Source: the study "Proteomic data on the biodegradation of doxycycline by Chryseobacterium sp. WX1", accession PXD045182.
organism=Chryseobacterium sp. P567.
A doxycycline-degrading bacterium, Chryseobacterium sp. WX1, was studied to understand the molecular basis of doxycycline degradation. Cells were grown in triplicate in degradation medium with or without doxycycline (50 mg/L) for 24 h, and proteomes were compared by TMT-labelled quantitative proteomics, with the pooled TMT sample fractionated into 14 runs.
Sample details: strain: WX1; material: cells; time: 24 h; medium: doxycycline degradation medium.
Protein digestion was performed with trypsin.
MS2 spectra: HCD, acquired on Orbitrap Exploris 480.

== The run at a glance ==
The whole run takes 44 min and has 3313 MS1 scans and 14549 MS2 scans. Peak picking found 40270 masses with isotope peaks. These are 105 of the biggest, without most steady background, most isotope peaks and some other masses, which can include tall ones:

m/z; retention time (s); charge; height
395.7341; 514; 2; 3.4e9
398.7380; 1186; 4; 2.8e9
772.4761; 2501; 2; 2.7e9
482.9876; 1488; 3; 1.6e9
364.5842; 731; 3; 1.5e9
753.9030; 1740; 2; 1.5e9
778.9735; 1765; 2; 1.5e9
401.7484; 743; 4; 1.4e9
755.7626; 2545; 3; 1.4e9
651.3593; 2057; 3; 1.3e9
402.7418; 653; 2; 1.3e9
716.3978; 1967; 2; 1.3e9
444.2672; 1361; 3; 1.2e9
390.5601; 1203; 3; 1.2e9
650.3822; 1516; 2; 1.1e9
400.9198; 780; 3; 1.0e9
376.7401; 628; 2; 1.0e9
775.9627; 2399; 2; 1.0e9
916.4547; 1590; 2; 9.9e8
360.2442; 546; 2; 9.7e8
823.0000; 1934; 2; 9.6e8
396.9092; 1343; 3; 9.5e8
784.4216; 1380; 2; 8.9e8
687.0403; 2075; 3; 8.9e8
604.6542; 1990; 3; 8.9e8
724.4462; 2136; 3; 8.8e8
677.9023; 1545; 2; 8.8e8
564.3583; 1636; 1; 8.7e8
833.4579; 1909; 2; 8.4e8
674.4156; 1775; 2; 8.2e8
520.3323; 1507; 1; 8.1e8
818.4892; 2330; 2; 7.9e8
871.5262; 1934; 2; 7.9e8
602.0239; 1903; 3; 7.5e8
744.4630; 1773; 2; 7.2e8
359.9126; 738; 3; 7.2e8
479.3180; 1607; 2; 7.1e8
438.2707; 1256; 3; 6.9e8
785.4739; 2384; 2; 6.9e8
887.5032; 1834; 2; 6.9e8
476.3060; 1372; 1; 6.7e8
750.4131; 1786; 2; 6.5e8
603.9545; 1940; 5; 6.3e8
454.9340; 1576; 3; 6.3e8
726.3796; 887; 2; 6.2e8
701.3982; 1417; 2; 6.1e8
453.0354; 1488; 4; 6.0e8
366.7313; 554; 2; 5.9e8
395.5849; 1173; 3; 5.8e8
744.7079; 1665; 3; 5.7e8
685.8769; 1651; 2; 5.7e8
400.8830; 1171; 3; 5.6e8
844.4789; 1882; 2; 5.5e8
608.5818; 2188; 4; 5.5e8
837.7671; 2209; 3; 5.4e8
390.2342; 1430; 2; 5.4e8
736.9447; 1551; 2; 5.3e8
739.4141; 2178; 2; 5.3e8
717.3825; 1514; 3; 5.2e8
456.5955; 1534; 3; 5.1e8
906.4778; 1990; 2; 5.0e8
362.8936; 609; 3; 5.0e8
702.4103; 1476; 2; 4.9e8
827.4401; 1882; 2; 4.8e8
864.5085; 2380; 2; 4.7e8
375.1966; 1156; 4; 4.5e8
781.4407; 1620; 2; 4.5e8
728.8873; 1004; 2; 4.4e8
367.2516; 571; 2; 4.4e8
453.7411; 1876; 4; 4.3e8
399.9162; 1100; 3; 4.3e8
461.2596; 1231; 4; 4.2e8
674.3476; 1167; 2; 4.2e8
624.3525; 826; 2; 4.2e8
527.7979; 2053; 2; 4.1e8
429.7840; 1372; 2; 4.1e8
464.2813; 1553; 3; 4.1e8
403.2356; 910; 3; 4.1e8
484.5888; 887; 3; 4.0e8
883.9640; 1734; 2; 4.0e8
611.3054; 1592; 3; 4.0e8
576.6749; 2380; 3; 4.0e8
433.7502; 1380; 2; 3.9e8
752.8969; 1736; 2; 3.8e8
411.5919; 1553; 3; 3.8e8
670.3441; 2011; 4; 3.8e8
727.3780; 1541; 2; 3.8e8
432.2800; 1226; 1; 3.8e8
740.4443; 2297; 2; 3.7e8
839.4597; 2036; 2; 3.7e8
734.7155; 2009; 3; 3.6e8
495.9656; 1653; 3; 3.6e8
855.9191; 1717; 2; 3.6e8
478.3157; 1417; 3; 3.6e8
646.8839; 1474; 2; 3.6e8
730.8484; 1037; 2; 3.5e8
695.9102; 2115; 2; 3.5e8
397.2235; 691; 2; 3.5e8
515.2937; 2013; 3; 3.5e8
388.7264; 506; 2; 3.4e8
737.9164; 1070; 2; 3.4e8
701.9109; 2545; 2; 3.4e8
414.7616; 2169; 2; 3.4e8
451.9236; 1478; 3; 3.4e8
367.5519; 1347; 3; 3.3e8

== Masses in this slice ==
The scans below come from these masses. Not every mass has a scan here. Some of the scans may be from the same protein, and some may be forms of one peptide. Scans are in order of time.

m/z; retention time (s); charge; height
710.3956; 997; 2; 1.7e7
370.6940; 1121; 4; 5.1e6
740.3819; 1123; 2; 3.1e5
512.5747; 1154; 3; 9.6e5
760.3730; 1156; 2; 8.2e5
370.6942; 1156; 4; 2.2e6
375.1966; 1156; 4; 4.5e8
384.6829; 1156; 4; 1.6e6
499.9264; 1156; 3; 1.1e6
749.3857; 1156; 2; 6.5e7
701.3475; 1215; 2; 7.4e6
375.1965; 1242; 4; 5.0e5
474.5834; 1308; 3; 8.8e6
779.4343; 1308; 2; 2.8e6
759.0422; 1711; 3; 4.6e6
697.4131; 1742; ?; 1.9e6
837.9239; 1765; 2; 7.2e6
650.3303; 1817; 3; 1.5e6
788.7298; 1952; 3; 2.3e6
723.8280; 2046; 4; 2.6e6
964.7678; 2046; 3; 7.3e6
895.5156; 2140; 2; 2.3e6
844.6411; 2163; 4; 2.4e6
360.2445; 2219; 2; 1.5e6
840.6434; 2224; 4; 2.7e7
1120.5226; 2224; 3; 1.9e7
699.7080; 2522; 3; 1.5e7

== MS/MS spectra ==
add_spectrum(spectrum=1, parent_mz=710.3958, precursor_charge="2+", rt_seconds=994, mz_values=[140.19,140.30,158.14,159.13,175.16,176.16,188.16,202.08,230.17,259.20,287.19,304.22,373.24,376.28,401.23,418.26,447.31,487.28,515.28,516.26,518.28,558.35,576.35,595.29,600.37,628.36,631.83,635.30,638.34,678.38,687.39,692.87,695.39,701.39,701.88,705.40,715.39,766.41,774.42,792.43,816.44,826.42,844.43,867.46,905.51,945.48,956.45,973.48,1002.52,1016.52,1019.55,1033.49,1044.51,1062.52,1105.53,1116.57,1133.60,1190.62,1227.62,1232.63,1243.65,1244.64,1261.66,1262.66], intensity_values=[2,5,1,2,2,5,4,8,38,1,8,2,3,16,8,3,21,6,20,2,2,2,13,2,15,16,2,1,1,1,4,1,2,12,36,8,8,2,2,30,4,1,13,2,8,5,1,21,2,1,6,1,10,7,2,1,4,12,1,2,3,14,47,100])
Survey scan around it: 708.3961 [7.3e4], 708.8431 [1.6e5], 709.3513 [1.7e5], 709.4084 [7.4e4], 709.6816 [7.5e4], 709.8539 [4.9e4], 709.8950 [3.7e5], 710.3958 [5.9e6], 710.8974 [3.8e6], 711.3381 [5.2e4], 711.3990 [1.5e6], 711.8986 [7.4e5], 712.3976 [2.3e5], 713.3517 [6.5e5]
Best match: [+229.1629]-GNNISEEAK[+229.1629]
Match confidence: 99%
Lower-ranked matches: none found
Peak identities:
230.17: intact tag
259.20: a1
287.19: b1
373.24: a2
376.28: y1
401.23: b2
447.31: y2
487.28: a3
515.28: b3
558.35: y3-H2O
576.35: y3
600.37: a4
628.36: b4
687.39: y4-H2O
701.39: precursor-H2O²⁺
701.88: precursor-NH3²⁺
705.40: y4
715.39: b5
774.42: y5-H2O
792.43: y5
816.44: a6
826.42: b6-H2O
844.43: b6
905.51: y6
945.48: a7
956.45: b7-NH3
973.48: b7
1016.52: a8
1019.55: y7
1044.51: b8
1116.57: y8-NH3
1133.60: y8

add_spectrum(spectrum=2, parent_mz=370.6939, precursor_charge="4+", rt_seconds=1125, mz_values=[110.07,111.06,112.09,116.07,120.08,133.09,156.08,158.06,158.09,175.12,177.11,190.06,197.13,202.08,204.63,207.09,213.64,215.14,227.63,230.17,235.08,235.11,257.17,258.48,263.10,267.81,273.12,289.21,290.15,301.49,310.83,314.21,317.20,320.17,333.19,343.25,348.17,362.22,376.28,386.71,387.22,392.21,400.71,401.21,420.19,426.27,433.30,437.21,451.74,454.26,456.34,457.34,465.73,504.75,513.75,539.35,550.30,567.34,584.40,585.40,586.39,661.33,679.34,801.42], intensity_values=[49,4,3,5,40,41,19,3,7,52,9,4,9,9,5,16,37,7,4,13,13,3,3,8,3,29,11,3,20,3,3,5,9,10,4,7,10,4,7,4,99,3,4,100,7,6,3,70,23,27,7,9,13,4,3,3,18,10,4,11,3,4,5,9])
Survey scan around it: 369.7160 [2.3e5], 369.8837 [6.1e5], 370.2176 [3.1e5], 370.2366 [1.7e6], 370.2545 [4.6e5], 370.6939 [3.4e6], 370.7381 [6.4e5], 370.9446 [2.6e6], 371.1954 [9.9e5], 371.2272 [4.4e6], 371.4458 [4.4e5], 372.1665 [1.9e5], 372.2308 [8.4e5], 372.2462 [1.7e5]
Best match: [+229.1629]-SHID[-18.0106]HEIFDR
Match confidence: 85%
Lower-ranked matches: other (prob. 15%)
Peak identities:
110.07: imm(H)
112.09: imm(R-NH3)
120.08: imm(F)
158.09: y1-NH3
175.12: y1
207.09: int. D[-18.0106]H-CO
227.63: b2²⁺
230.17: intact tag
235.08: int. D[-18.0106]H
235.11: int. FD-CO
263.10: int. FD
267.81: b5³⁺
273.12: y2-NH3
289.21: a1
290.15: y2
310.83: b6³⁺
317.20: b1
348.17: int. HID[-18.0106]
392.21: b5-H2O²⁺
401.21: b5²⁺
420.19: y3-NH3
426.27: a2
437.21: y3
454.26: b2
465.73: b6²⁺
504.75: y8-H2O²⁺
513.75: y8²⁺
539.35: a3
550.30: y4
567.34: b3
661.33: y5-H2O
679.34: y5
801.42: b5

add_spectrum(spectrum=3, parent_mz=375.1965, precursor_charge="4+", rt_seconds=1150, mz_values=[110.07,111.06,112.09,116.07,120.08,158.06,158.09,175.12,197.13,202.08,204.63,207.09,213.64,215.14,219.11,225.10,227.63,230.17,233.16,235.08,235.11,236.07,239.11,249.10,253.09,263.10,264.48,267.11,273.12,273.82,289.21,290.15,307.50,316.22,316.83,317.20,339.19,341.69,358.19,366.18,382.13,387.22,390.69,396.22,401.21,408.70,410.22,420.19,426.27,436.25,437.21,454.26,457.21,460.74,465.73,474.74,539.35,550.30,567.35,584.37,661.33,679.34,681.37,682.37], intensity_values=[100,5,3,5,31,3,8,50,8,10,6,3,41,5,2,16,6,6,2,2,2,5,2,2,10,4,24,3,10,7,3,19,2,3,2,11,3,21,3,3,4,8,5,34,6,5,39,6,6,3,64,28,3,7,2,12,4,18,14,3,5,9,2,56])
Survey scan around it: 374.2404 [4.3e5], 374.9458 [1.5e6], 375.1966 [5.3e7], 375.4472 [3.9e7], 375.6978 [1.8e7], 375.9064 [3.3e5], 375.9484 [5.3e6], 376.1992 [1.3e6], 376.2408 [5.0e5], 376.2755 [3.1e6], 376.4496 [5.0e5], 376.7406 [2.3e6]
Relative to scan 2, this peptide measures about 18.01 Da heavier. Shared peaks include scan 2's b2, b2²⁺, b3, y1, y2, y3, y4 and y5. Moved by the same mass, divided by the ion's charge: that scan's b5²⁺ to 410.22, b5³⁺ to 273.82, b6²⁺ to 474.74, b6³⁺ to 316.83.
Best match: [+229.1629]-SHIDHEIFDR
Match confidence: 98%
Lower-ranked matches: none found
Peak identities:
110.07: imm(H)
112.09: imm(R-NH3)
120.08: imm(F)
158.09: y1-NH3
175.12: y1
219.11: y3²⁺
225.10: int. DH-CO
227.63: b2²⁺
230.17: intact tag
235.11: int. FD-CO
239.11: int. HE-CO
249.10: int. HE-H2O
253.09: int. DH
263.10: int. FD
267.11: int. HE
273.12: y2-NH3
273.82: b5³⁺
289.21: a1
290.15: y2
316.83: b6³⁺
317.20: b1
341.69: b4²⁺
366.18: int. HID
382.13: int. DHE
401.21: b5-H2O²⁺
408.70: y6²⁺
410.22: b5²⁺
420.19: y3-NH3
426.27: a2
436.25: b2-H2O
437.21: y3
454.26: b2
457.21: y7-H2O²⁺
465.73: b6-H2O²⁺
474.74: b6²⁺
539.35: a3
550.30: y4
567.35: b3
661.33: y5-H2O
679.34: y5
682.37: b4

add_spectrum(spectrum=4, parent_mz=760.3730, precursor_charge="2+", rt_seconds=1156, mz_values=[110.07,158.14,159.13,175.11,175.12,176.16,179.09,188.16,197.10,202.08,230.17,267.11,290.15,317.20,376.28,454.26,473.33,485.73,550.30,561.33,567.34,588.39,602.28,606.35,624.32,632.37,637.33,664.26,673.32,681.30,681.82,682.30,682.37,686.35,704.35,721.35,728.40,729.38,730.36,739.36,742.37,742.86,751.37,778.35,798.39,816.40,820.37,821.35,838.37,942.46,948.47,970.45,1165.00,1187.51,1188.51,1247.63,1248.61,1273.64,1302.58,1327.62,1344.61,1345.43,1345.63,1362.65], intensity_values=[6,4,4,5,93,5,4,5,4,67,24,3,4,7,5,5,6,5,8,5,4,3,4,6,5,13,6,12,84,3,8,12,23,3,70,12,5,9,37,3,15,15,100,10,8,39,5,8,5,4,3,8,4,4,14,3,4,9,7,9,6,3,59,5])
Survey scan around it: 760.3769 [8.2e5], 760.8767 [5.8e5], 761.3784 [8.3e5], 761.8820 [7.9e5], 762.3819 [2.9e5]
Relative to scan 3, the neutral mass is about 21.97 Da heavier. The peaks in common include that scan's b1, b2, b3, y1, y2 and y4. Shifted by that mass, divided by the ion's charge: scan 3's b4 to 704.35, b6²⁺ to 485.73.
Best match: [+229.1629]-SHIDHEIFDR with a sodium ion in place of a proton (+21.982 Da); the site is not settled
Match confidence: 90%
Lower-ranked matches: none found
Peak identities:
110.07: imm(H)
175.12: y1
230.17: intact tag
267.11: int. HE
290.15: y2
317.20: b1
454.26: b2
485.73: b6²⁺
550.30: y4
567.34: b3
602.28: y9²⁺
673.32: b9²⁺
686.35: b4-H2O
704.35: b4
751.37: precursor-H2O²⁺
798.39: y6-H2O
816.40: y6
942.46: a6
970.45: b6
1327.62: b9-H2O
1345.63: b9

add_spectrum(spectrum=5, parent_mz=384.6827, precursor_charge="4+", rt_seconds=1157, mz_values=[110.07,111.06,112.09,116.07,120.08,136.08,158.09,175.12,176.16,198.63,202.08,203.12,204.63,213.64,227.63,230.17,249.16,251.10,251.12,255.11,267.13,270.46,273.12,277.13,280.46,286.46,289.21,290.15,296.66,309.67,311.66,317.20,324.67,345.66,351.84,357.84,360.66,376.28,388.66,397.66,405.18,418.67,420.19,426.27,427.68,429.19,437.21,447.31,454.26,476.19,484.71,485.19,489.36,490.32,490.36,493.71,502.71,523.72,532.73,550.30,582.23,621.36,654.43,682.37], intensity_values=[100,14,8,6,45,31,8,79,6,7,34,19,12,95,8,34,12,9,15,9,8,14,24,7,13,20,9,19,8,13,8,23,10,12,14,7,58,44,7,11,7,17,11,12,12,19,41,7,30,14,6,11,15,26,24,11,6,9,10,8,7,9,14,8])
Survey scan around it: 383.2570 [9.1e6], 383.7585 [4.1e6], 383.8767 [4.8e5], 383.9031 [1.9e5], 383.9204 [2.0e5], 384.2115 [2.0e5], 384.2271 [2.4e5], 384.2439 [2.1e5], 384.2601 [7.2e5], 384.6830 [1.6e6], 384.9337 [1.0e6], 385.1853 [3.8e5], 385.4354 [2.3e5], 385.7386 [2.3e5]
Compared with scan 3, this peptide measures about 37.94 Da heavier. Recurring here: that scan's b1, b2, b2²⁺, y1, y2, y3 and y4. Shifted by that mass, divided by the ion's charge: that scan's b4²⁺ to 360.66, b5²⁺ to 429.19, b5³⁺ to 286.46, b6²⁺ to 493.71.
Best match: [+229.1629]-SHIDHEIFDR, carrying a calcium ion in place of two protons (+37.947 Da) at an undetermined site
Match confidence: 90%
Lower-ranked matches: none found
Peak identities:
110.07: imm(H)
112.09: imm(R-NH3)
120.08: imm(F)
158.09: y1-NH3
175.12: y1
227.63: b2²⁺
230.17: intact tag
273.12: y2-NH3
286.46: b5³⁺
289.21: a1
290.15: y2
317.20: b1
360.66: b4²⁺
420.19: y3-NH3
426.27: a2
429.19: b5²⁺
437.21: y3
454.26: b2
476.19: y7-H2O²⁺
484.71: b6-H2O²⁺
485.19: y7²⁺
493.71: b6²⁺
532.73: y8-H2O²⁺
550.30: y4

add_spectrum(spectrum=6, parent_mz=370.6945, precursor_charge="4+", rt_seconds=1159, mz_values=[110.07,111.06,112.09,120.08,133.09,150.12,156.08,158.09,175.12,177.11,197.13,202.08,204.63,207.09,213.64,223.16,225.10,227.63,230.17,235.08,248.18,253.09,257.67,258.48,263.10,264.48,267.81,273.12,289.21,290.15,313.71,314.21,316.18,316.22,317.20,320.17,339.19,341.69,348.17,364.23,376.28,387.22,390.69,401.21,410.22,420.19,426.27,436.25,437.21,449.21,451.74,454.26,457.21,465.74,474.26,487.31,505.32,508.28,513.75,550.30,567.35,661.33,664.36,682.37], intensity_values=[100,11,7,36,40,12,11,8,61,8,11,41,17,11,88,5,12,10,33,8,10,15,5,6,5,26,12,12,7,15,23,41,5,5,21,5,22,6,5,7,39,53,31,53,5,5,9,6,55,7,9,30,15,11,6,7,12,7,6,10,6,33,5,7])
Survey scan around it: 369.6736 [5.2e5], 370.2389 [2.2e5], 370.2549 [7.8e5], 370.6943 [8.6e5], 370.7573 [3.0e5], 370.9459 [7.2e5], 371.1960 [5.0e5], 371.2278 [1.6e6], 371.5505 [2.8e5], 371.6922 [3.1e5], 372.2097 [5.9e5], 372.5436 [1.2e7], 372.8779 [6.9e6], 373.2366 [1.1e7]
The same neutral mass and time as scan 2, whose b3, b5²⁺, b5³⁺, b6²⁺, y2, y3, y4 and y8²⁺ recur. So it is probably the same peptide, although on its own this scan gives no match.
Best match: not identified

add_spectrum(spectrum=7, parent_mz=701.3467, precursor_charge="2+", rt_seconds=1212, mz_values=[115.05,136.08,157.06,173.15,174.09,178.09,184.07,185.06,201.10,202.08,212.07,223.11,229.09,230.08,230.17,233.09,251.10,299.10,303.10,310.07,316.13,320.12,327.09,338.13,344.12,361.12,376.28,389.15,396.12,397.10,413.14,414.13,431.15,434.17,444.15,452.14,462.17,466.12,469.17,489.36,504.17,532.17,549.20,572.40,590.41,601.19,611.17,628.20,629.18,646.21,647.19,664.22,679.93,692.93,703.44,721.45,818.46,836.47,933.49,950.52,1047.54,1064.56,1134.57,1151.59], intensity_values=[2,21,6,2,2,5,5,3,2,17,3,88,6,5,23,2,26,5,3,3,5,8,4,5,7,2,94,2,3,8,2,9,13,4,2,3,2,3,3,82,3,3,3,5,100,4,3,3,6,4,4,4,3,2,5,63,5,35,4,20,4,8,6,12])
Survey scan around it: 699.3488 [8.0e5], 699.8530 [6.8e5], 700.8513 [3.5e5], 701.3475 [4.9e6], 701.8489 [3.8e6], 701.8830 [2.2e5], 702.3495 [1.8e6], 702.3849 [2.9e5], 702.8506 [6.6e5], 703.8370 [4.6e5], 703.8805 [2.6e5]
Best match: SYSNNDMTLK[+229.1629]
Match confidence: 99%
Lower-ranked matches: none found
Peak identities:
136.08: imm(Y)
174.09: int. SN-CO
184.07: int. SN-H2O
201.10: int. NN-CO
202.08: int. SN
223.11: a2
229.09: int. NN
230.08: int. ND
230.17: intact tag
233.09: b2-H2O
251.10: b2
316.13: int. SNN
320.12: b3-H2O
338.13: b3
344.12: int. NND
361.12: int. NDM
376.28: y1
431.15: int. SNND
434.17: b4-H2O
462.17: int. NDMT
489.36: y2
549.20: b5-NH3
572.40: y3-H2O
590.41: y3
664.22: b6-NH3
703.44: y4-H2O
721.45: y4
818.46: y5-H2O
836.47: y5
933.49: y6-NH3
950.52: y6
1047.54: y7-NH3
1064.56: y7
1134.57: y8-NH3
1151.59: y8

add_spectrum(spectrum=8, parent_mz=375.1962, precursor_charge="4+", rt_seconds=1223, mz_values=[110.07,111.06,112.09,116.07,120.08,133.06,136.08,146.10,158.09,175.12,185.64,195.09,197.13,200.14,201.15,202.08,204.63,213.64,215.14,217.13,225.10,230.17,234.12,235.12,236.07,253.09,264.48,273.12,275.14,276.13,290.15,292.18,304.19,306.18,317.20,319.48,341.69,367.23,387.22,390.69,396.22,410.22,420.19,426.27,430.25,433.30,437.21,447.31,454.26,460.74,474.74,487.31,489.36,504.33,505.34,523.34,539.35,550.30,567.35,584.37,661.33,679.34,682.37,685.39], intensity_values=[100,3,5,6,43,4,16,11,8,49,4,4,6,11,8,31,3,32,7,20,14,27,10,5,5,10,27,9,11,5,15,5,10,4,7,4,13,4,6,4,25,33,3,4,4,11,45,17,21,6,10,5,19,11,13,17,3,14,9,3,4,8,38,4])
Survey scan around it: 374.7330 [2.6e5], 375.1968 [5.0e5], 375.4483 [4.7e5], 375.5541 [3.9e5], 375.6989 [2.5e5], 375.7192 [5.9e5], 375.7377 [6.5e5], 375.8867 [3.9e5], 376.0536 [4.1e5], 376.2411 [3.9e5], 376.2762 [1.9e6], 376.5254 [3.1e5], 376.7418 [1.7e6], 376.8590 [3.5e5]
Best match: [+229.1629]-SHVEHEIFDR
Match confidence: 50%
Lower-ranked matches: [+229.1629]-SHIDHEIFDR (prob. 40%)
Peak identities for the leading candidate:
110.07: imm(H)
112.09: imm(R-NH3)
120.08: imm(F)
158.09: y1-NH3
175.12: y1
230.17: intact tag
273.12: y2-NH3
290.15: y2
317.20: b1
341.69: b4²⁺
410.22: b5²⁺
420.19: y3-NH3
426.27: a2
437.21: y3
454.26: b2
474.74: b6²⁺
550.30: y4
661.33: y5-H2O
679.34: y5
682.37: b4

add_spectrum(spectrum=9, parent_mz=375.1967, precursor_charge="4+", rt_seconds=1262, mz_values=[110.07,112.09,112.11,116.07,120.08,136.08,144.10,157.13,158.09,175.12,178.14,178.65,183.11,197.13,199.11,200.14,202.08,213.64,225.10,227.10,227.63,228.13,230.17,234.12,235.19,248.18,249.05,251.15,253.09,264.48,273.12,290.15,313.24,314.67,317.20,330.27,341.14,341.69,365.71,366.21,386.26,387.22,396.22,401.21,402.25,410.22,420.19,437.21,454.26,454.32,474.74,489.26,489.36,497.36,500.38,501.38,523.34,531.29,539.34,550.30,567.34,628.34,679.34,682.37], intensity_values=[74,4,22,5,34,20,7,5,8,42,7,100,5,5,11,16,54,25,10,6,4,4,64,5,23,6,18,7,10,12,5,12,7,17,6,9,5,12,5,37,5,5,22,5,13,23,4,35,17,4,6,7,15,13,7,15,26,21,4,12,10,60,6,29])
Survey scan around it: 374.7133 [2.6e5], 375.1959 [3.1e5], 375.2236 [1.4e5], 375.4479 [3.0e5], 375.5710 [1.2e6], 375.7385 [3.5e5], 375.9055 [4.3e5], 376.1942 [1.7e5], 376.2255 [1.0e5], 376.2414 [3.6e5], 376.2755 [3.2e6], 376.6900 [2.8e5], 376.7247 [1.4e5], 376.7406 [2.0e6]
Best match: [+229.1629]-SHVEHEIFDR
Match confidence: 70%
Lower-ranked matches: [+229.1629]-SHIDHEIFDR (prob. 20%)
Peak identities for the leading candidate:
110.07: imm(H)
112.09: imm(R-NH3)
120.08: imm(F)
158.09: y1-NH3
175.12: y1
227.63: b2²⁺
230.17: intact tag
273.12: y2-NH3
290.15: y2
317.20: b1
341.69: b4²⁺
401.21: b5-H2O²⁺
410.22: b5²⁺
420.19: y3-NH3
437.21: y3
454.26: b2
474.74: b6²⁺
531.29: b7²⁺
550.30: y4
679.34: y5
682.37: b4

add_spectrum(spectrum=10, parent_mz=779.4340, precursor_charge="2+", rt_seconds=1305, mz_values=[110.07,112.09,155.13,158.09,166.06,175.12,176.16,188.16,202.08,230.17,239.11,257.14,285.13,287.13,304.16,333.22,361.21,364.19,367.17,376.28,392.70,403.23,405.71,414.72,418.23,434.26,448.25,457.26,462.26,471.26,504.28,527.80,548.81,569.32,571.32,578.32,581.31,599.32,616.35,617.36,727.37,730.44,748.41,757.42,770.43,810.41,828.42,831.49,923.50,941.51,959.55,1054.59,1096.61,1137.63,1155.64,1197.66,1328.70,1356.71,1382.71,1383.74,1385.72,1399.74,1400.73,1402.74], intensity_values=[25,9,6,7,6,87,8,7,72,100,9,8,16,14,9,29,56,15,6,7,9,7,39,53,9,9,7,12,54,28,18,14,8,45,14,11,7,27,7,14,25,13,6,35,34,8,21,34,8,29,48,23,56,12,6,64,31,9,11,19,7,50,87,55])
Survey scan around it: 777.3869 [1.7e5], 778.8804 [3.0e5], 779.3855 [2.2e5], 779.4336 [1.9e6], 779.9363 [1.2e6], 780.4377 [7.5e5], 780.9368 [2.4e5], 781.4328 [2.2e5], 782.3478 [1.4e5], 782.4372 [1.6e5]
Best match: [+229.1629]-MTHQTIITVER
Match confidence: 99%
Lower-ranked matches: none found
Peak identities:
110.07: imm(H)
112.09: imm(R-NH3)
158.09: y1-NH3
175.12: y1
230.17: intact tag
239.11: int. TH
287.13: y2-NH3
304.16: y2
333.22: a1
361.21: b1
367.17: int. THQ
403.23: y3
405.71: b5-H2O²⁺
414.72: b5²⁺
434.26: a2
462.26: b2
471.26: b6²⁺
504.28: y4
527.80: b7²⁺
548.81: y9²⁺
569.32: b8-H2O²⁺
571.32: a3
578.32: b8²⁺
581.31: b3-H2O
599.32: b3
617.36: y5
727.37: b4
730.44: y6
770.43: precursor-H2O²⁺
810.41: b5-H2O
828.42: b5
831.49: y7
923.50: b6-H2O
941.51: b6
959.55: y8
1054.59: b7
1096.61: y9
1137.63: b8-H2O
1155.64: b8
1197.66: y10
1383.74: b10

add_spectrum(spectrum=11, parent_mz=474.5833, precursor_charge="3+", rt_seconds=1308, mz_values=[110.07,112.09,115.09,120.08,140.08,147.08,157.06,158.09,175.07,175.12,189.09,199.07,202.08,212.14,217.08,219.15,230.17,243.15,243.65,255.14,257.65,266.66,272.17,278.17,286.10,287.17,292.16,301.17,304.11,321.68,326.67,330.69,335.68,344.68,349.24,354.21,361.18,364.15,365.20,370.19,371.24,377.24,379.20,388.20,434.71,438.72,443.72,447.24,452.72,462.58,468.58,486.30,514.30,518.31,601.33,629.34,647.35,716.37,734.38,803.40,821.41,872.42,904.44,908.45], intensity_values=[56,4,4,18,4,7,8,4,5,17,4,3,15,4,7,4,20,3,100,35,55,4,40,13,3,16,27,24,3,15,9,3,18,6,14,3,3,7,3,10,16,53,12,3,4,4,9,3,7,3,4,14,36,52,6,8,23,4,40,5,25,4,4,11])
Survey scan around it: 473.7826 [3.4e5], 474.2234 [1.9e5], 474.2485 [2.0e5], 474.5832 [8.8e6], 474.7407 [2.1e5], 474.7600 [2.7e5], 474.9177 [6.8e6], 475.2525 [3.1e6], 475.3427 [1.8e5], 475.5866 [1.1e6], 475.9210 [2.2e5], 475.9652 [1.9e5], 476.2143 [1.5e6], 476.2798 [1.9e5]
Best match: [+229.1629]-FHSSSEFVPR
Match confidence: 99%
Lower-ranked matches: none found
Peak identities:
110.07: imm(H)
112.09: imm(R-NH3)
120.08: imm(F)
147.08: int. SS-CO
157.06: int. SS-H2O
158.09: y1-NH3
175.07: int. SS
175.12: y1
189.09: int. SE-CO
199.07: int. SE-H2O
217.08: int. SE
230.17: intact tag
255.14: y2-NH3
257.65: b2²⁺
272.17: y2
286.10: int. SSE-H2O
292.16: b3-H2O²⁺
301.17: b3²⁺
304.11: int. SSE
335.68: b4-H2O²⁺
344.68: b4²⁺
349.24: a1
354.21: y3-NH3
364.15: int. SEF
371.24: y3
377.24: b1
379.20: b5-H2O²⁺
388.20: b5²⁺
443.72: b6-H2O²⁺
452.72: b6²⁺
468.58: precursor-H2O³⁺
486.30: a2
514.30: b2
518.31: y4
601.33: b3
629.34: y5-H2O
647.35: y5
716.37: y6-H2O
734.38: y6
803.40: y7-H2O
821.41: y7
904.44: b6
908.45: y8

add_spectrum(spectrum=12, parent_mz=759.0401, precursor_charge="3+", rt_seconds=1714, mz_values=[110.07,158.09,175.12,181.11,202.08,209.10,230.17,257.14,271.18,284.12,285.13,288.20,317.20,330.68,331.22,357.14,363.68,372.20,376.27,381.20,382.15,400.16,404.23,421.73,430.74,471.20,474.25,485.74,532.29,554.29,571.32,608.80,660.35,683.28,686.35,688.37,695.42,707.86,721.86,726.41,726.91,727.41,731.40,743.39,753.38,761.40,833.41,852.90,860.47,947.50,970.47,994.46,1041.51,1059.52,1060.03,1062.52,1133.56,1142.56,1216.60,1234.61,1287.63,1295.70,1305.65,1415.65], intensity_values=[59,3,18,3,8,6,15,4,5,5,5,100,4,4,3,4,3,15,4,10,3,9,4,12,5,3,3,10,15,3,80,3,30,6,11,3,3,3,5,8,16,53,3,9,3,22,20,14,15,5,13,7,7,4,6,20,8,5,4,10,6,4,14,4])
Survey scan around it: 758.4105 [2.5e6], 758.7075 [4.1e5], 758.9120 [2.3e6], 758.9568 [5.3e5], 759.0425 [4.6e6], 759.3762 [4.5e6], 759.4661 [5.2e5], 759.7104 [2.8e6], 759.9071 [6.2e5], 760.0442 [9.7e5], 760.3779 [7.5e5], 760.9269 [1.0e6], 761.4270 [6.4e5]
Best match: [+229.1629]-SSQQTVSDATAHFDPADLR
Match confidence: 99%
Lower-ranked matches: none found
Peak identities:
110.07: imm(H)
158.09: y1-NH3
175.12: y1
181.11: int. AH-CO
209.10: int. AH
230.17: intact tag
257.14: int. HF-CO
271.18: y2-NH3
284.12: int. DPA
285.13: int. HF
288.20: y2
317.20: b1
400.16: int. HFD
404.23: b2
471.20: int. AHFD
485.74: y8²⁺
532.29: b3
554.29: y5-NH3
571.32: y5
660.35: b4
686.35: y6
721.86: b12²⁺
743.39: b5-H2O
761.40: b5
833.41: y7
852.90: b14²⁺
860.47: b6
947.50: b7
970.47: y8
994.46: b17²⁺
1041.51: y9
1062.52: b8
1133.56: b9
1142.56: y10
1216.60: b10-H2O
1234.61: b10
1287.63: b11-H2O
1305.65: b11
1415.65: y13

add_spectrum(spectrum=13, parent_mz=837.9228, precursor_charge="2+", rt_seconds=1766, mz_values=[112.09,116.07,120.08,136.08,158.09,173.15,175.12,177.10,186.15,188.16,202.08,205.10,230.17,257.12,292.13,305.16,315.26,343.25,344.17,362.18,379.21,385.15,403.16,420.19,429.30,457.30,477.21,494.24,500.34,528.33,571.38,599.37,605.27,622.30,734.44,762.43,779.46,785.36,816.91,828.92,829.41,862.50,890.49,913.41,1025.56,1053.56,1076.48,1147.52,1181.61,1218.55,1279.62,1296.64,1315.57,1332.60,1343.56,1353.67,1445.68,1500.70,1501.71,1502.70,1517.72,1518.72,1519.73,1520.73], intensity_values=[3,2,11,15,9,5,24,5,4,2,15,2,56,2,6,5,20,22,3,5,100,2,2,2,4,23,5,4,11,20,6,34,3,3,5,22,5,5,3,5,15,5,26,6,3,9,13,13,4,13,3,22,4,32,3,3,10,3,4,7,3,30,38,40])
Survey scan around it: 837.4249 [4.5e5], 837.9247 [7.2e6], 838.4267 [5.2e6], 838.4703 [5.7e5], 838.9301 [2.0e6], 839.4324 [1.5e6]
Best match: [+229.1629]-LNAAYQYQN[+0.9840]GFR
Match confidence: 99%
Lower-ranked matches: none found
Peak identities:
112.09: imm(R-NH3)
120.08: imm(F)
136.08: imm(Y)
158.09: y1-NH3
175.12: y1
177.10: int. GF-CO
205.10: int. GF
230.17: intact tag
257.12: int. NAA
292.13: int. YQ
305.16: y2-NH3
315.26: a1
343.25: b1
362.18: y3-NH3
379.21: y3
420.19: int. QYQ
429.30: a2
457.30: b2
477.21: y4-NH3
494.24: y4
500.34: a3
528.33: b3
571.38: a4
599.37: b4
605.27: y5-NH3
622.30: y5
734.44: a5
762.43: b5
785.36: y6
828.92: precursor-H2O²⁺
829.41: precursor-NH3²⁺
862.50: a6
890.49: b6
913.41: y7
1025.56: a7
1053.56: b7
1076.48: y8
1147.52: y9
1181.61: b8
1218.55: y10
1279.62: b9-NH3
1296.64: b9
1315.57: y11-NH3
1332.60: y11
1353.67: b10

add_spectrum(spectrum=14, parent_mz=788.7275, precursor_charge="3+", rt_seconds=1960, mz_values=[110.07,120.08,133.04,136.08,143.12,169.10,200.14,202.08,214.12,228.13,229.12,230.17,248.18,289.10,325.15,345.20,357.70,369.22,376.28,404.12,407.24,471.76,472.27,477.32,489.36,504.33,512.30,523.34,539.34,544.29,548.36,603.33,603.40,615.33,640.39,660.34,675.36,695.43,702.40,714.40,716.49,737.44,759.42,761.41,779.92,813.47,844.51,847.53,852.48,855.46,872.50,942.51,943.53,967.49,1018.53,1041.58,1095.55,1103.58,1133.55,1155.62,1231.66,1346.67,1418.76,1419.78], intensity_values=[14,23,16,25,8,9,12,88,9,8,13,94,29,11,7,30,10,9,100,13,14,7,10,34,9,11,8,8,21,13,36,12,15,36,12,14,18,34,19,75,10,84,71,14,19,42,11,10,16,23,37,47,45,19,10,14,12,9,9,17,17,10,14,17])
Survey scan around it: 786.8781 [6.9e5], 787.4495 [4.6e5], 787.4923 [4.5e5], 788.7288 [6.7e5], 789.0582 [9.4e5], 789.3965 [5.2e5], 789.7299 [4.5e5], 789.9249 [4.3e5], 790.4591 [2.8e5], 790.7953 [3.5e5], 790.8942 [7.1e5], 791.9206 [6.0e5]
Best match: [+229.1629]-TTGGGVGIAC[+57.0215]GADYC[+57.0215]FATK[+229.1629]
Match confidence: 99%
Lower-ranked matches: none found
Peak identities:
120.08: imm(F)
133.04: imm(C(cam))
136.08: imm(Y)
214.12: int. GGV
230.17: intact tag
289.10: int. AC[+57.0215]G
376.28: y1
404.12: int. C[+57.0215]GAD
477.32: y2
548.36: y3
603.33: b5
695.43: y4
702.40: b6
759.42: b7
844.51: a8
855.46: y5
872.50: b8
1018.53: y6
1133.55: y7
1346.67: b13

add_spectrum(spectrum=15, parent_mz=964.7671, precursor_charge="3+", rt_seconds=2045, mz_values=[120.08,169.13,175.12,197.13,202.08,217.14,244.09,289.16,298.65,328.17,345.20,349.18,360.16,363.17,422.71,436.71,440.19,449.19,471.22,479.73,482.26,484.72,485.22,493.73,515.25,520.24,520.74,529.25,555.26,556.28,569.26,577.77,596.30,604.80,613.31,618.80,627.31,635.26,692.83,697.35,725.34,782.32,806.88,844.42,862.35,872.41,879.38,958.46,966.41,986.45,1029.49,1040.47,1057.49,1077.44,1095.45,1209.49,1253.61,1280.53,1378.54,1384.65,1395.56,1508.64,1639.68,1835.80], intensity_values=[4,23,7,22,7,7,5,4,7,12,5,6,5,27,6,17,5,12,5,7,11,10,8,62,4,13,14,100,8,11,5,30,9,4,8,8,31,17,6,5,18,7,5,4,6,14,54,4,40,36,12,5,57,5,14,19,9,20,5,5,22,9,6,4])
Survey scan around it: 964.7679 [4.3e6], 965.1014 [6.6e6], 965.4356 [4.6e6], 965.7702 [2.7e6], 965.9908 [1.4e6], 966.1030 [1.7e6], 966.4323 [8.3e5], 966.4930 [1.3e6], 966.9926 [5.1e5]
Best match: [+229.1629]-DHNEFNAPVMLDANESPFGEC[+57.0215]NR
Match confidence: 99%
Lower-ranked matches: none found
Peak identities:
120.08: imm(F)
169.13: int. PV-CO
175.12: y1
197.13: int. PV
244.09: int. NE
289.16: y2
298.65: b3²⁺
328.17: int. PVM
345.20: b1
360.16: int. MLD
363.17: b4²⁺
436.71: b5²⁺
440.19: y7²⁺
449.19: y3
482.26: b2
484.72: b6-H2O²⁺
485.22: b6-NH3²⁺
493.73: b6²⁺
520.24: b7-H2O²⁺
520.74: b7-NH3²⁺
529.25: b7²⁺
556.28: int. PVMLD
569.26: b8-NH3²⁺
577.77: b8²⁺
596.30: b3
618.80: b9-NH3²⁺
627.31: b9²⁺
635.26: y5
692.83: b10²⁺
697.35: a4
725.34: b4
782.32: y6
806.88: b12²⁺
844.42: a5
862.35: y7-NH3
872.41: b5
879.38: y7
958.46: a6
966.41: y8
986.45: b6
1029.49: a7
1040.47: b7-NH3
1057.49: b7
1077.44: y9-H2O
1095.45: y9
1209.49: y10
1253.61: b9
1280.53: y11
1378.54: y12-NH3
1384.65: b10
1395.56: y12
1508.64: y13
1639.68: y14
1835.80: y16

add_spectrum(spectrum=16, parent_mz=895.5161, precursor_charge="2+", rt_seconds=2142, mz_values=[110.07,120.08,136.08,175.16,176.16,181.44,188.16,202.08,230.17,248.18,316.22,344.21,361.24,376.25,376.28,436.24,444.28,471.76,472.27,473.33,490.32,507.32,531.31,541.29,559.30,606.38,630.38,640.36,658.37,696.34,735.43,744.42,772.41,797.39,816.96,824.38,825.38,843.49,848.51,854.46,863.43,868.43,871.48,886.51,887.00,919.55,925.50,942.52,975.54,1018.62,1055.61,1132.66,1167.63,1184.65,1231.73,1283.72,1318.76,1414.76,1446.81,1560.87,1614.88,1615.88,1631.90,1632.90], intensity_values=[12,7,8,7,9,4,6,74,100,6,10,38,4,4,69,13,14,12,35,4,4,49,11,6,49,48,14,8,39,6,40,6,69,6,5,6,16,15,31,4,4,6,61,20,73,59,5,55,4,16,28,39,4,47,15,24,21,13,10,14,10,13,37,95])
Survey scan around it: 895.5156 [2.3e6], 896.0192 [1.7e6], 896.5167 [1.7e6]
Best match: [+229.1629]-NQSVNVALEVMK[+229.1629]
Match confidence: 99%
Lower-ranked matches: none found
Peak identities:
230.17: intact tag
316.22: a1
344.21: b1
376.28: y1
444.28: a2
472.27: b2
507.32: y2
531.31: a3
541.29: b3-H2O
559.30: b3
606.38: y3
630.38: a4
640.36: b4-H2O
658.37: b4
735.43: y4
744.42: a5
772.41: b5
843.49: a6
848.51: y5
854.46: b6-NH3
871.48: b6
886.51: precursor-H2O²⁺
887.00: precursor-NH3²⁺
919.55: y6
925.50: b7-NH3
942.52: b7
1018.62: y7
1055.61: b8
1132.66: y8
1167.63: b9-NH3
1184.65: b9
1231.73: y9
1283.72: b10
1318.76: y10
1414.76: b11
1446.81: y11

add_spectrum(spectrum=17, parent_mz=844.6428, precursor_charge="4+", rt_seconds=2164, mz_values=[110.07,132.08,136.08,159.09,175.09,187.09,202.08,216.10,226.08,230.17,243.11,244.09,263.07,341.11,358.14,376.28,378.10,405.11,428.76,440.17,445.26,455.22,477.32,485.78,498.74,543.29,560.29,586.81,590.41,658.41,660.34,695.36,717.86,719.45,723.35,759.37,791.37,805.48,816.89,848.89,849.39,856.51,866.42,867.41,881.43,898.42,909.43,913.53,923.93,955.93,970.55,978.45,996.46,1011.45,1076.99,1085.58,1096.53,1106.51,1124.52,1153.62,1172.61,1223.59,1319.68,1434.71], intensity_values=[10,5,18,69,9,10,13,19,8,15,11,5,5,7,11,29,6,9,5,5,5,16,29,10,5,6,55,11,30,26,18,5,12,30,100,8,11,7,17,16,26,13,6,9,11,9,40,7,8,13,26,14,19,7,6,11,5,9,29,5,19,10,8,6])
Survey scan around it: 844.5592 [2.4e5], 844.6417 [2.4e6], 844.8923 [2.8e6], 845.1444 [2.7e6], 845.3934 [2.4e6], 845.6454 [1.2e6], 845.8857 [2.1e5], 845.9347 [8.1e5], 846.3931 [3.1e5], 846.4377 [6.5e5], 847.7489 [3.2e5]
Best match: [+229.1629]-SQDYWSQVNQDVDM[+15.9949]DFSDGGHELTK[+229.1629]
Match confidence: 99%
Lower-ranked matches: none found
Peak identities:
110.07: imm(H)
136.08: imm(Y)
159.09: imm(W)
216.10: int. SQ
230.17: intact tag
243.11: int. NQ
244.09: int. QD
263.07: int. DM[+15.9949]
358.14: int. NQD
376.28: y1
378.10: int. DM[+15.9949]D
428.76: y5²⁺
445.26: b2
477.32: y2
485.78: y7²⁺
543.29: y8²⁺
560.29: b3
586.81: y9²⁺
590.41: y3
660.34: y10²⁺
695.36: a4
717.86: y11²⁺
719.45: y4
723.35: b4
759.37: y12-CH4SO²⁺
791.37: y12²⁺
816.89: y13-CH4SO²⁺
848.89: y13²⁺
849.39: y13²⁺ iso1
856.51: y5
866.42: y14-CH4SO²⁺
881.43: a5
898.42: y14²⁺
909.43: b5
913.53: y6
923.93: y15-CH4SO²⁺
955.93: y15²⁺
970.55: y7
978.45: b6-H2O
996.46: b6
1011.45: y16-NH3²⁺
1076.99: y17²⁺
1085.58: y8
1096.53: a7
1106.51: b7-H2O
1124.52: b7
1172.61: y9
1223.59: b8
1319.68: y10
1434.71: y11

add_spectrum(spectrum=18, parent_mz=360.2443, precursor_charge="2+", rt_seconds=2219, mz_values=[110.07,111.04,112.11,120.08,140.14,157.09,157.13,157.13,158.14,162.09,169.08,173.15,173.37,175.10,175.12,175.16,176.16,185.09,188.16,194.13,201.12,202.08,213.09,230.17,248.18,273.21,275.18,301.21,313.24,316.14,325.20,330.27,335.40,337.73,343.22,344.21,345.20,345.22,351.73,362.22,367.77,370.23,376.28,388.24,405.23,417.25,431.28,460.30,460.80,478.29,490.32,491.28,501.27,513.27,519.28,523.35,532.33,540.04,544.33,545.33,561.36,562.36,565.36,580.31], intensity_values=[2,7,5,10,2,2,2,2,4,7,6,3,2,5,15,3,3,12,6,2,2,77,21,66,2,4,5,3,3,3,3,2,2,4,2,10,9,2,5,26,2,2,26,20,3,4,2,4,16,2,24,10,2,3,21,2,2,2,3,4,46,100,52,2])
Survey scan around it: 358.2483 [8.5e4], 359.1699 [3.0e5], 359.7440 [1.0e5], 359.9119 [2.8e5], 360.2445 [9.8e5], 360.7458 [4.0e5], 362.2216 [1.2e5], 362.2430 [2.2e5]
Best match: no reliable match

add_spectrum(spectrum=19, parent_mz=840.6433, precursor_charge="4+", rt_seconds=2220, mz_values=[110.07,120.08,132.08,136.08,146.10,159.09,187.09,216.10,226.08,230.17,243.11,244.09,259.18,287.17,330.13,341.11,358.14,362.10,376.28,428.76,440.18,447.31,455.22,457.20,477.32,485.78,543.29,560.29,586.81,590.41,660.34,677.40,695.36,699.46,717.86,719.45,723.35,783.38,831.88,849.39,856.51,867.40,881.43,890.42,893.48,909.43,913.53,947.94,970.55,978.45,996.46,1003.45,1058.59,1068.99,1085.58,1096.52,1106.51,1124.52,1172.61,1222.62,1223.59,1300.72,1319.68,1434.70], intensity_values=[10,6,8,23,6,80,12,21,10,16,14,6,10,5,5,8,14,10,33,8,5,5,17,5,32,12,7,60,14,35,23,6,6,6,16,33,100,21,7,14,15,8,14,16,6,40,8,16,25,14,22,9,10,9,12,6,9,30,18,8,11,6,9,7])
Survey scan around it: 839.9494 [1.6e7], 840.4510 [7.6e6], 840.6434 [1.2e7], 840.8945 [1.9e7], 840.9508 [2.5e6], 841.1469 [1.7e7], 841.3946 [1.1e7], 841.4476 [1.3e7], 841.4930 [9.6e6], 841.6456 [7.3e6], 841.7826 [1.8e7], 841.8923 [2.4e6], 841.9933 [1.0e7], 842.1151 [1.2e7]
Against scan 17, the neutral mass is about 16.00 Da lighter. The peaks in common include that scan's y8, y8²⁺, y9, y9²⁺, y10, y10²⁺, y11 and y11²⁺. Moved by the same mass, divided by the ion's charge: that scan's y12²⁺ to 783.38, y14²⁺ to 890.42, y15²⁺ to 947.94, y17²⁺ to 1068.99.
Best match: [+229.1629]-SQDYWSQVNQDVDMDFSDGGHELTK[+229.1629]
Match confidence: 99%
Lower-ranked matches: none found
Peak identities:
110.07: imm(H)
120.08: imm(F)
136.08: imm(Y)
159.09: imm(W)
216.10: int. SQ
230.17: intact tag
243.11: int. NQ
244.09: int. QD
330.13: int. DVD
358.14: int. NQD
362.10: int. DMD
376.28: y1
428.76: y5²⁺
457.20: int. VNQD
477.32: y2
485.78: y7²⁺
543.29: y8²⁺
560.29: b3
586.81: y9²⁺
590.41: y3
660.34: y10²⁺
695.36: a4
717.86: y11²⁺
719.45: y4
723.35: b4
783.38: y12²⁺
831.88: y13-H2O²⁺
856.51: y5
881.43: a5
890.42: y14²⁺
909.43: b5
913.53: y6
947.94: y15²⁺
970.55: y7
978.45: b6-H2O
996.46: b6
1003.45: y16-NH3²⁺
1068.99: y17²⁺
1085.58: y8
1096.52: a7
1106.51: b7-H2O
1124.52: b7
1172.61: y9
1223.59: b8
1319.68: y10
1434.70: y11

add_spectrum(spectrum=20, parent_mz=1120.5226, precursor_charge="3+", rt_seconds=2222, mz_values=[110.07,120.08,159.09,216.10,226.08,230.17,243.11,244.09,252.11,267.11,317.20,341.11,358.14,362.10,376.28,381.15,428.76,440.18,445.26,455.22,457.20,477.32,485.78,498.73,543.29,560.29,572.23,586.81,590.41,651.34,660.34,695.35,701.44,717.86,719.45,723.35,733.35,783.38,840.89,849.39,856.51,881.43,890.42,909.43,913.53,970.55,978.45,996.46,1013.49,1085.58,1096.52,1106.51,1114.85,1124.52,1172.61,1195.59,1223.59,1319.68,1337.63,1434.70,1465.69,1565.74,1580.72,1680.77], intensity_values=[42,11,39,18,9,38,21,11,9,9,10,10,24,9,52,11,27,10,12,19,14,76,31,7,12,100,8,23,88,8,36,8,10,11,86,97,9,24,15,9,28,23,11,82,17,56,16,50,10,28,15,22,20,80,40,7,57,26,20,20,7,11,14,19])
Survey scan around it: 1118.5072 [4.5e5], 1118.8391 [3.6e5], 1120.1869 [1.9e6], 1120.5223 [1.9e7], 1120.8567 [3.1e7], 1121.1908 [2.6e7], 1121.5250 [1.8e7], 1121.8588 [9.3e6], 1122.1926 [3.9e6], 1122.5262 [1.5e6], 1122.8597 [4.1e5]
Same neutral mass as scan 19, in a different charge state and at about the same time. Shared peaks include scan 19's y9, y9²⁺, y10, y10²⁺, y11, y11²⁺, y12²⁺ and y14²⁺.
Best match: [+229.1629]-SQDYWSQVNQDVDMDFSDGGHELTK[+229.1629]
Match confidence: 99%
Lower-ranked matches: none found
Peak identities:
110.07: imm(H)
120.08: imm(F)
159.09: imm(W)
216.10: int. SQ
230.17: intact tag
243.11: int. NQ
244.09: int. QD
252.11: int. GGH
267.11: int. HE
317.20: b1
358.14: int. NQD
362.10: int. DMD
376.28: y1
381.15: int. GGHE
428.76: y5²⁺
445.26: b2
457.20: int. VNQD
477.32: y2
485.78: y7²⁺
543.29: y8²⁺
560.29: b3
586.81: y9²⁺
590.41: y3
651.34: y10-H2O²⁺
660.34: y10²⁺
695.35: a4
701.44: y4-H2O
717.86: y11²⁺
719.45: y4
723.35: b4
783.38: y12²⁺
840.89: y13²⁺
856.51: y5
881.43: a5
890.42: y14²⁺
909.43: b5
913.53: y6
970.55: y7
978.45: b6-H2O
996.46: b6
1085.58: y8
1096.52: a7
1106.51: b7-H2O
1114.85: precursor-NH3³⁺
1124.52: b7
1172.61: y9
1195.59: a8
1223.59: b8
1319.68: y10
1337.63: b9
1434.70: y11
1465.69: b10
1565.74: y12
1580.72: b11
1680.77: y13

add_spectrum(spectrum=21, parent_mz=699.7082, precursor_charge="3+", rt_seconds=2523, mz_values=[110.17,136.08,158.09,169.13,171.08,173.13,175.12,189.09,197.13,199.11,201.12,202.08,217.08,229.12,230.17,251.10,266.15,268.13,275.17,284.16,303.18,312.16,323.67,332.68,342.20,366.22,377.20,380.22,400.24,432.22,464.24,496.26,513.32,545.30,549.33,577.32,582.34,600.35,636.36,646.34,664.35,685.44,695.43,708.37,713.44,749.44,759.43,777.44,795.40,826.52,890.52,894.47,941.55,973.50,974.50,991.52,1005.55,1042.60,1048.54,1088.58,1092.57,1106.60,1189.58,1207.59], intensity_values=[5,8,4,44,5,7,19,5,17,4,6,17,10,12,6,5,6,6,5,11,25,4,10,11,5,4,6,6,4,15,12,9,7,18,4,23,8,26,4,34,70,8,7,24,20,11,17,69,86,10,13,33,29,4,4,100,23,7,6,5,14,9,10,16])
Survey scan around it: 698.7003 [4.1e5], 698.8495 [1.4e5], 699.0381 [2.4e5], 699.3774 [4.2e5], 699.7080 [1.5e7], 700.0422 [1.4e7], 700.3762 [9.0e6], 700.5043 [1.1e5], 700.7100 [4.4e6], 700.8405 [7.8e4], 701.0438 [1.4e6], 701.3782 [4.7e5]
Best match: [+229.1629]-M[+15.9949]SLSILDTPVSYLEGAR
Match confidence: 99%
Lower-ranked matches: none found
Peak identities:
136.08: imm(Y)
158.09: y1-NH3
169.13: int. PV-CO
173.13: int. SL-CO
175.12: y1
189.09: int. DT-CO
197.13: int. PV
199.11: int. TP
201.12: int. SL
217.08: int. DT
229.12: int. LD
230.17: intact tag
251.10: int. SY
266.15: int. PVS-H2O
284.16: int. PVS
303.18: y3
342.20: int. ILD
377.20: b1
400.24: b2-CH4SO
432.22: y4
464.24: b2
496.26: y9²⁺
513.32: b3-CH4SO
545.30: y5
549.33: a3
577.32: b3
600.35: b4-CH4SO
636.36: a4
646.34: b4-H2O
664.35: b4
708.37: y6
713.44: b5-CH4SO
749.44: a5
759.43: b5-H2O
777.44: b5
795.40: y7
826.52: b6-CH4SO
890.52: b6
894.47: y8
941.55: b7-CH4SO
973.50: y9-H2O
974.50: y9-NH3
991.52: y9
1005.55: b7
1042.60: b8-CH4SO
1088.58: b8-H2O
1092.57: y10
1106.60: b8
1189.58: y11-H2O
1207.59: y11

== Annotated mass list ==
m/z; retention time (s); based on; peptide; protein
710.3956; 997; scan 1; [+229.1629]-GNNISEEAK[+229.1629]; a variant or close relative of 3'-phosphate/5'-hydroxy nucleic acid ligase (A0A411DPA7)
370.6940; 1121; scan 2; [+229.1629]-SHID[-18.0106]HEIFDR; 3'-phosphate/5'-hydroxy nucleic acid ligase (A0A411DPA7)
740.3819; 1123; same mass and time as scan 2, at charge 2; [+229.1629]-SHID[-18.0106]HEIFDR; 3'-phosphate/5'-hydroxy nucleic acid ligase (A0A411DPA7)
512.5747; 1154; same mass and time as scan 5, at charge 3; [+229.1629]-SHIDHEIFDR with a calcium ion in place of two protons (+37.947 Da); the site is not settled; 3'-phosphate/5'-hydroxy nucleic acid ligase (A0A411DPA7)
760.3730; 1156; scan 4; [+229.1629]-SHIDHEIFDR, carrying a sodium ion in place of a proton (+21.982 Da) at an undetermined site; 3'-phosphate/5'-hydroxy nucleic acid ligase (A0A411DPA7)
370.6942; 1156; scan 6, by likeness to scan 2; [+229.1629]-SHID[-18.0106]HEIFDR; 3'-phosphate/5'-hydroxy nucleic acid ligase (A0A411DPA7)
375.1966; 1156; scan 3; [+229.1629]-SHIDHEIFDR; 3'-phosphate/5'-hydroxy nucleic acid ligase (A0A411DPA7)
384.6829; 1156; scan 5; [+229.1629]-SHIDHEIFDR, carrying a calcium ion in place of two protons (+37.947 Da) at an undetermined site; 3'-phosphate/5'-hydroxy nucleic acid ligase (A0A411DPA7)
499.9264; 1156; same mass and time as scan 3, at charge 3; [+229.1629]-SHIDHEIFDR; 3'-phosphate/5'-hydroxy nucleic acid ligase (A0A411DPA7)
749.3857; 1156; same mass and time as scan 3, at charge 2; [+229.1629]-SHIDHEIFDR; 3'-phosphate/5'-hydroxy nucleic acid ligase (A0A411DPA7)
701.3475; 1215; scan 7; SYSNNDMTLK[+229.1629]; TonB-dependent siderophore receptor (A0A411DMP3)
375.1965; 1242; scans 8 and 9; [+229.1629]-SHVEHEIFDR (uncertain); -
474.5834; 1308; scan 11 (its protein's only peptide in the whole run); [+229.1629]-FHSSSEFVPR; Bacterial surface antigen (D15) domain-containing protein (A0A411DKC7) (rests on one peptide)
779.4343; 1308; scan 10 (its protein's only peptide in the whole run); [+229.1629]-MTHQTIITVER; Acyl-CoA thioesterase (A0A411DTB8) (rests on one peptide)
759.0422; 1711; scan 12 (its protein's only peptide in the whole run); [+229.1629]-SSQQTVSDATAHFDPADLR; TonB-dependent receptor (A0AAD0YWA3) (rests on one peptide)
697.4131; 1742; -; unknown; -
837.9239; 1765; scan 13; [+229.1629]-LNAAYQYQN[+0.9840]GFR; TonB-dependent siderophore receptor (A0A411DMP3)
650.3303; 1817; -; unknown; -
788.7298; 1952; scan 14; [+229.1629]-TTGGGVGIAC[+57.0215]GADYC[+57.0215]FATK[+229.1629]; Enoyl-CoA hydratase/isomerase family protein (A0A411DSQ5)
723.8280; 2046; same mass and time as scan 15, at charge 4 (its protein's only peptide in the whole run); [+229.1629]-DHNEFNAPVMLDANESPFGEC[+57.0215]NR; hisC (rests on one peptide)
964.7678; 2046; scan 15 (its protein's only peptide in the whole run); [+229.1629]-DHNEFNAPVMLDANESPFGEC[+57.0215]NR; hisC (rests on one peptide)
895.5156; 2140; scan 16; [+229.1629]-NQSVNVALEVMK[+229.1629]; 3'-phosphate/5'-hydroxy nucleic acid ligase (A0A411DPA7)
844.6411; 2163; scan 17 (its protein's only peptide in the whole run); [+229.1629]-SQDYWSQVNQDVDM[+15.9949]DFSDGGHELTK[+229.1629]; TetR/AcrR family transcriptional regulator (A0A411DT59) (rests on one peptide)
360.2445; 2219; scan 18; unknown; -
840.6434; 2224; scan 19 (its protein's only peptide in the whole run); [+229.1629]-SQDYWSQVNQDVDMDFSDGGHELTK[+229.1629]; TetR/AcrR family transcriptional regulator (A0A411DT59) (rests on one peptide)
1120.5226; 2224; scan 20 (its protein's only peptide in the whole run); [+229.1629]-SQDYWSQVNQDVDMDFSDGGHELTK[+229.1629]; TetR/AcrR family transcriptional regulator (A0A411DT59) (rests on one peptide)
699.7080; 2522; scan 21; [+229.1629]-M[+15.9949]SLSILDTPVSYLEGAR; 3'-phosphate/5'-hydroxy nucleic acid ligase (A0A411DPA7)

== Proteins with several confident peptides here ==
- Scans 1, 2, 3, 4, 5, 16 and 21: 4 peptides of 3'-phosphate/5'-hydroxy nucleic acid ligase (EU348_13455, A0A411DPA7, Chryseobacterium indologenes) or of its close relatives.
- Scans 7 and 13: 2 peptides of TonB-dependent siderophore receptor (EU348_10515, A0A411DMP3, Chryseobacterium indologenes). These scans cover residues 286-297 and 361-370 of its 822 residues.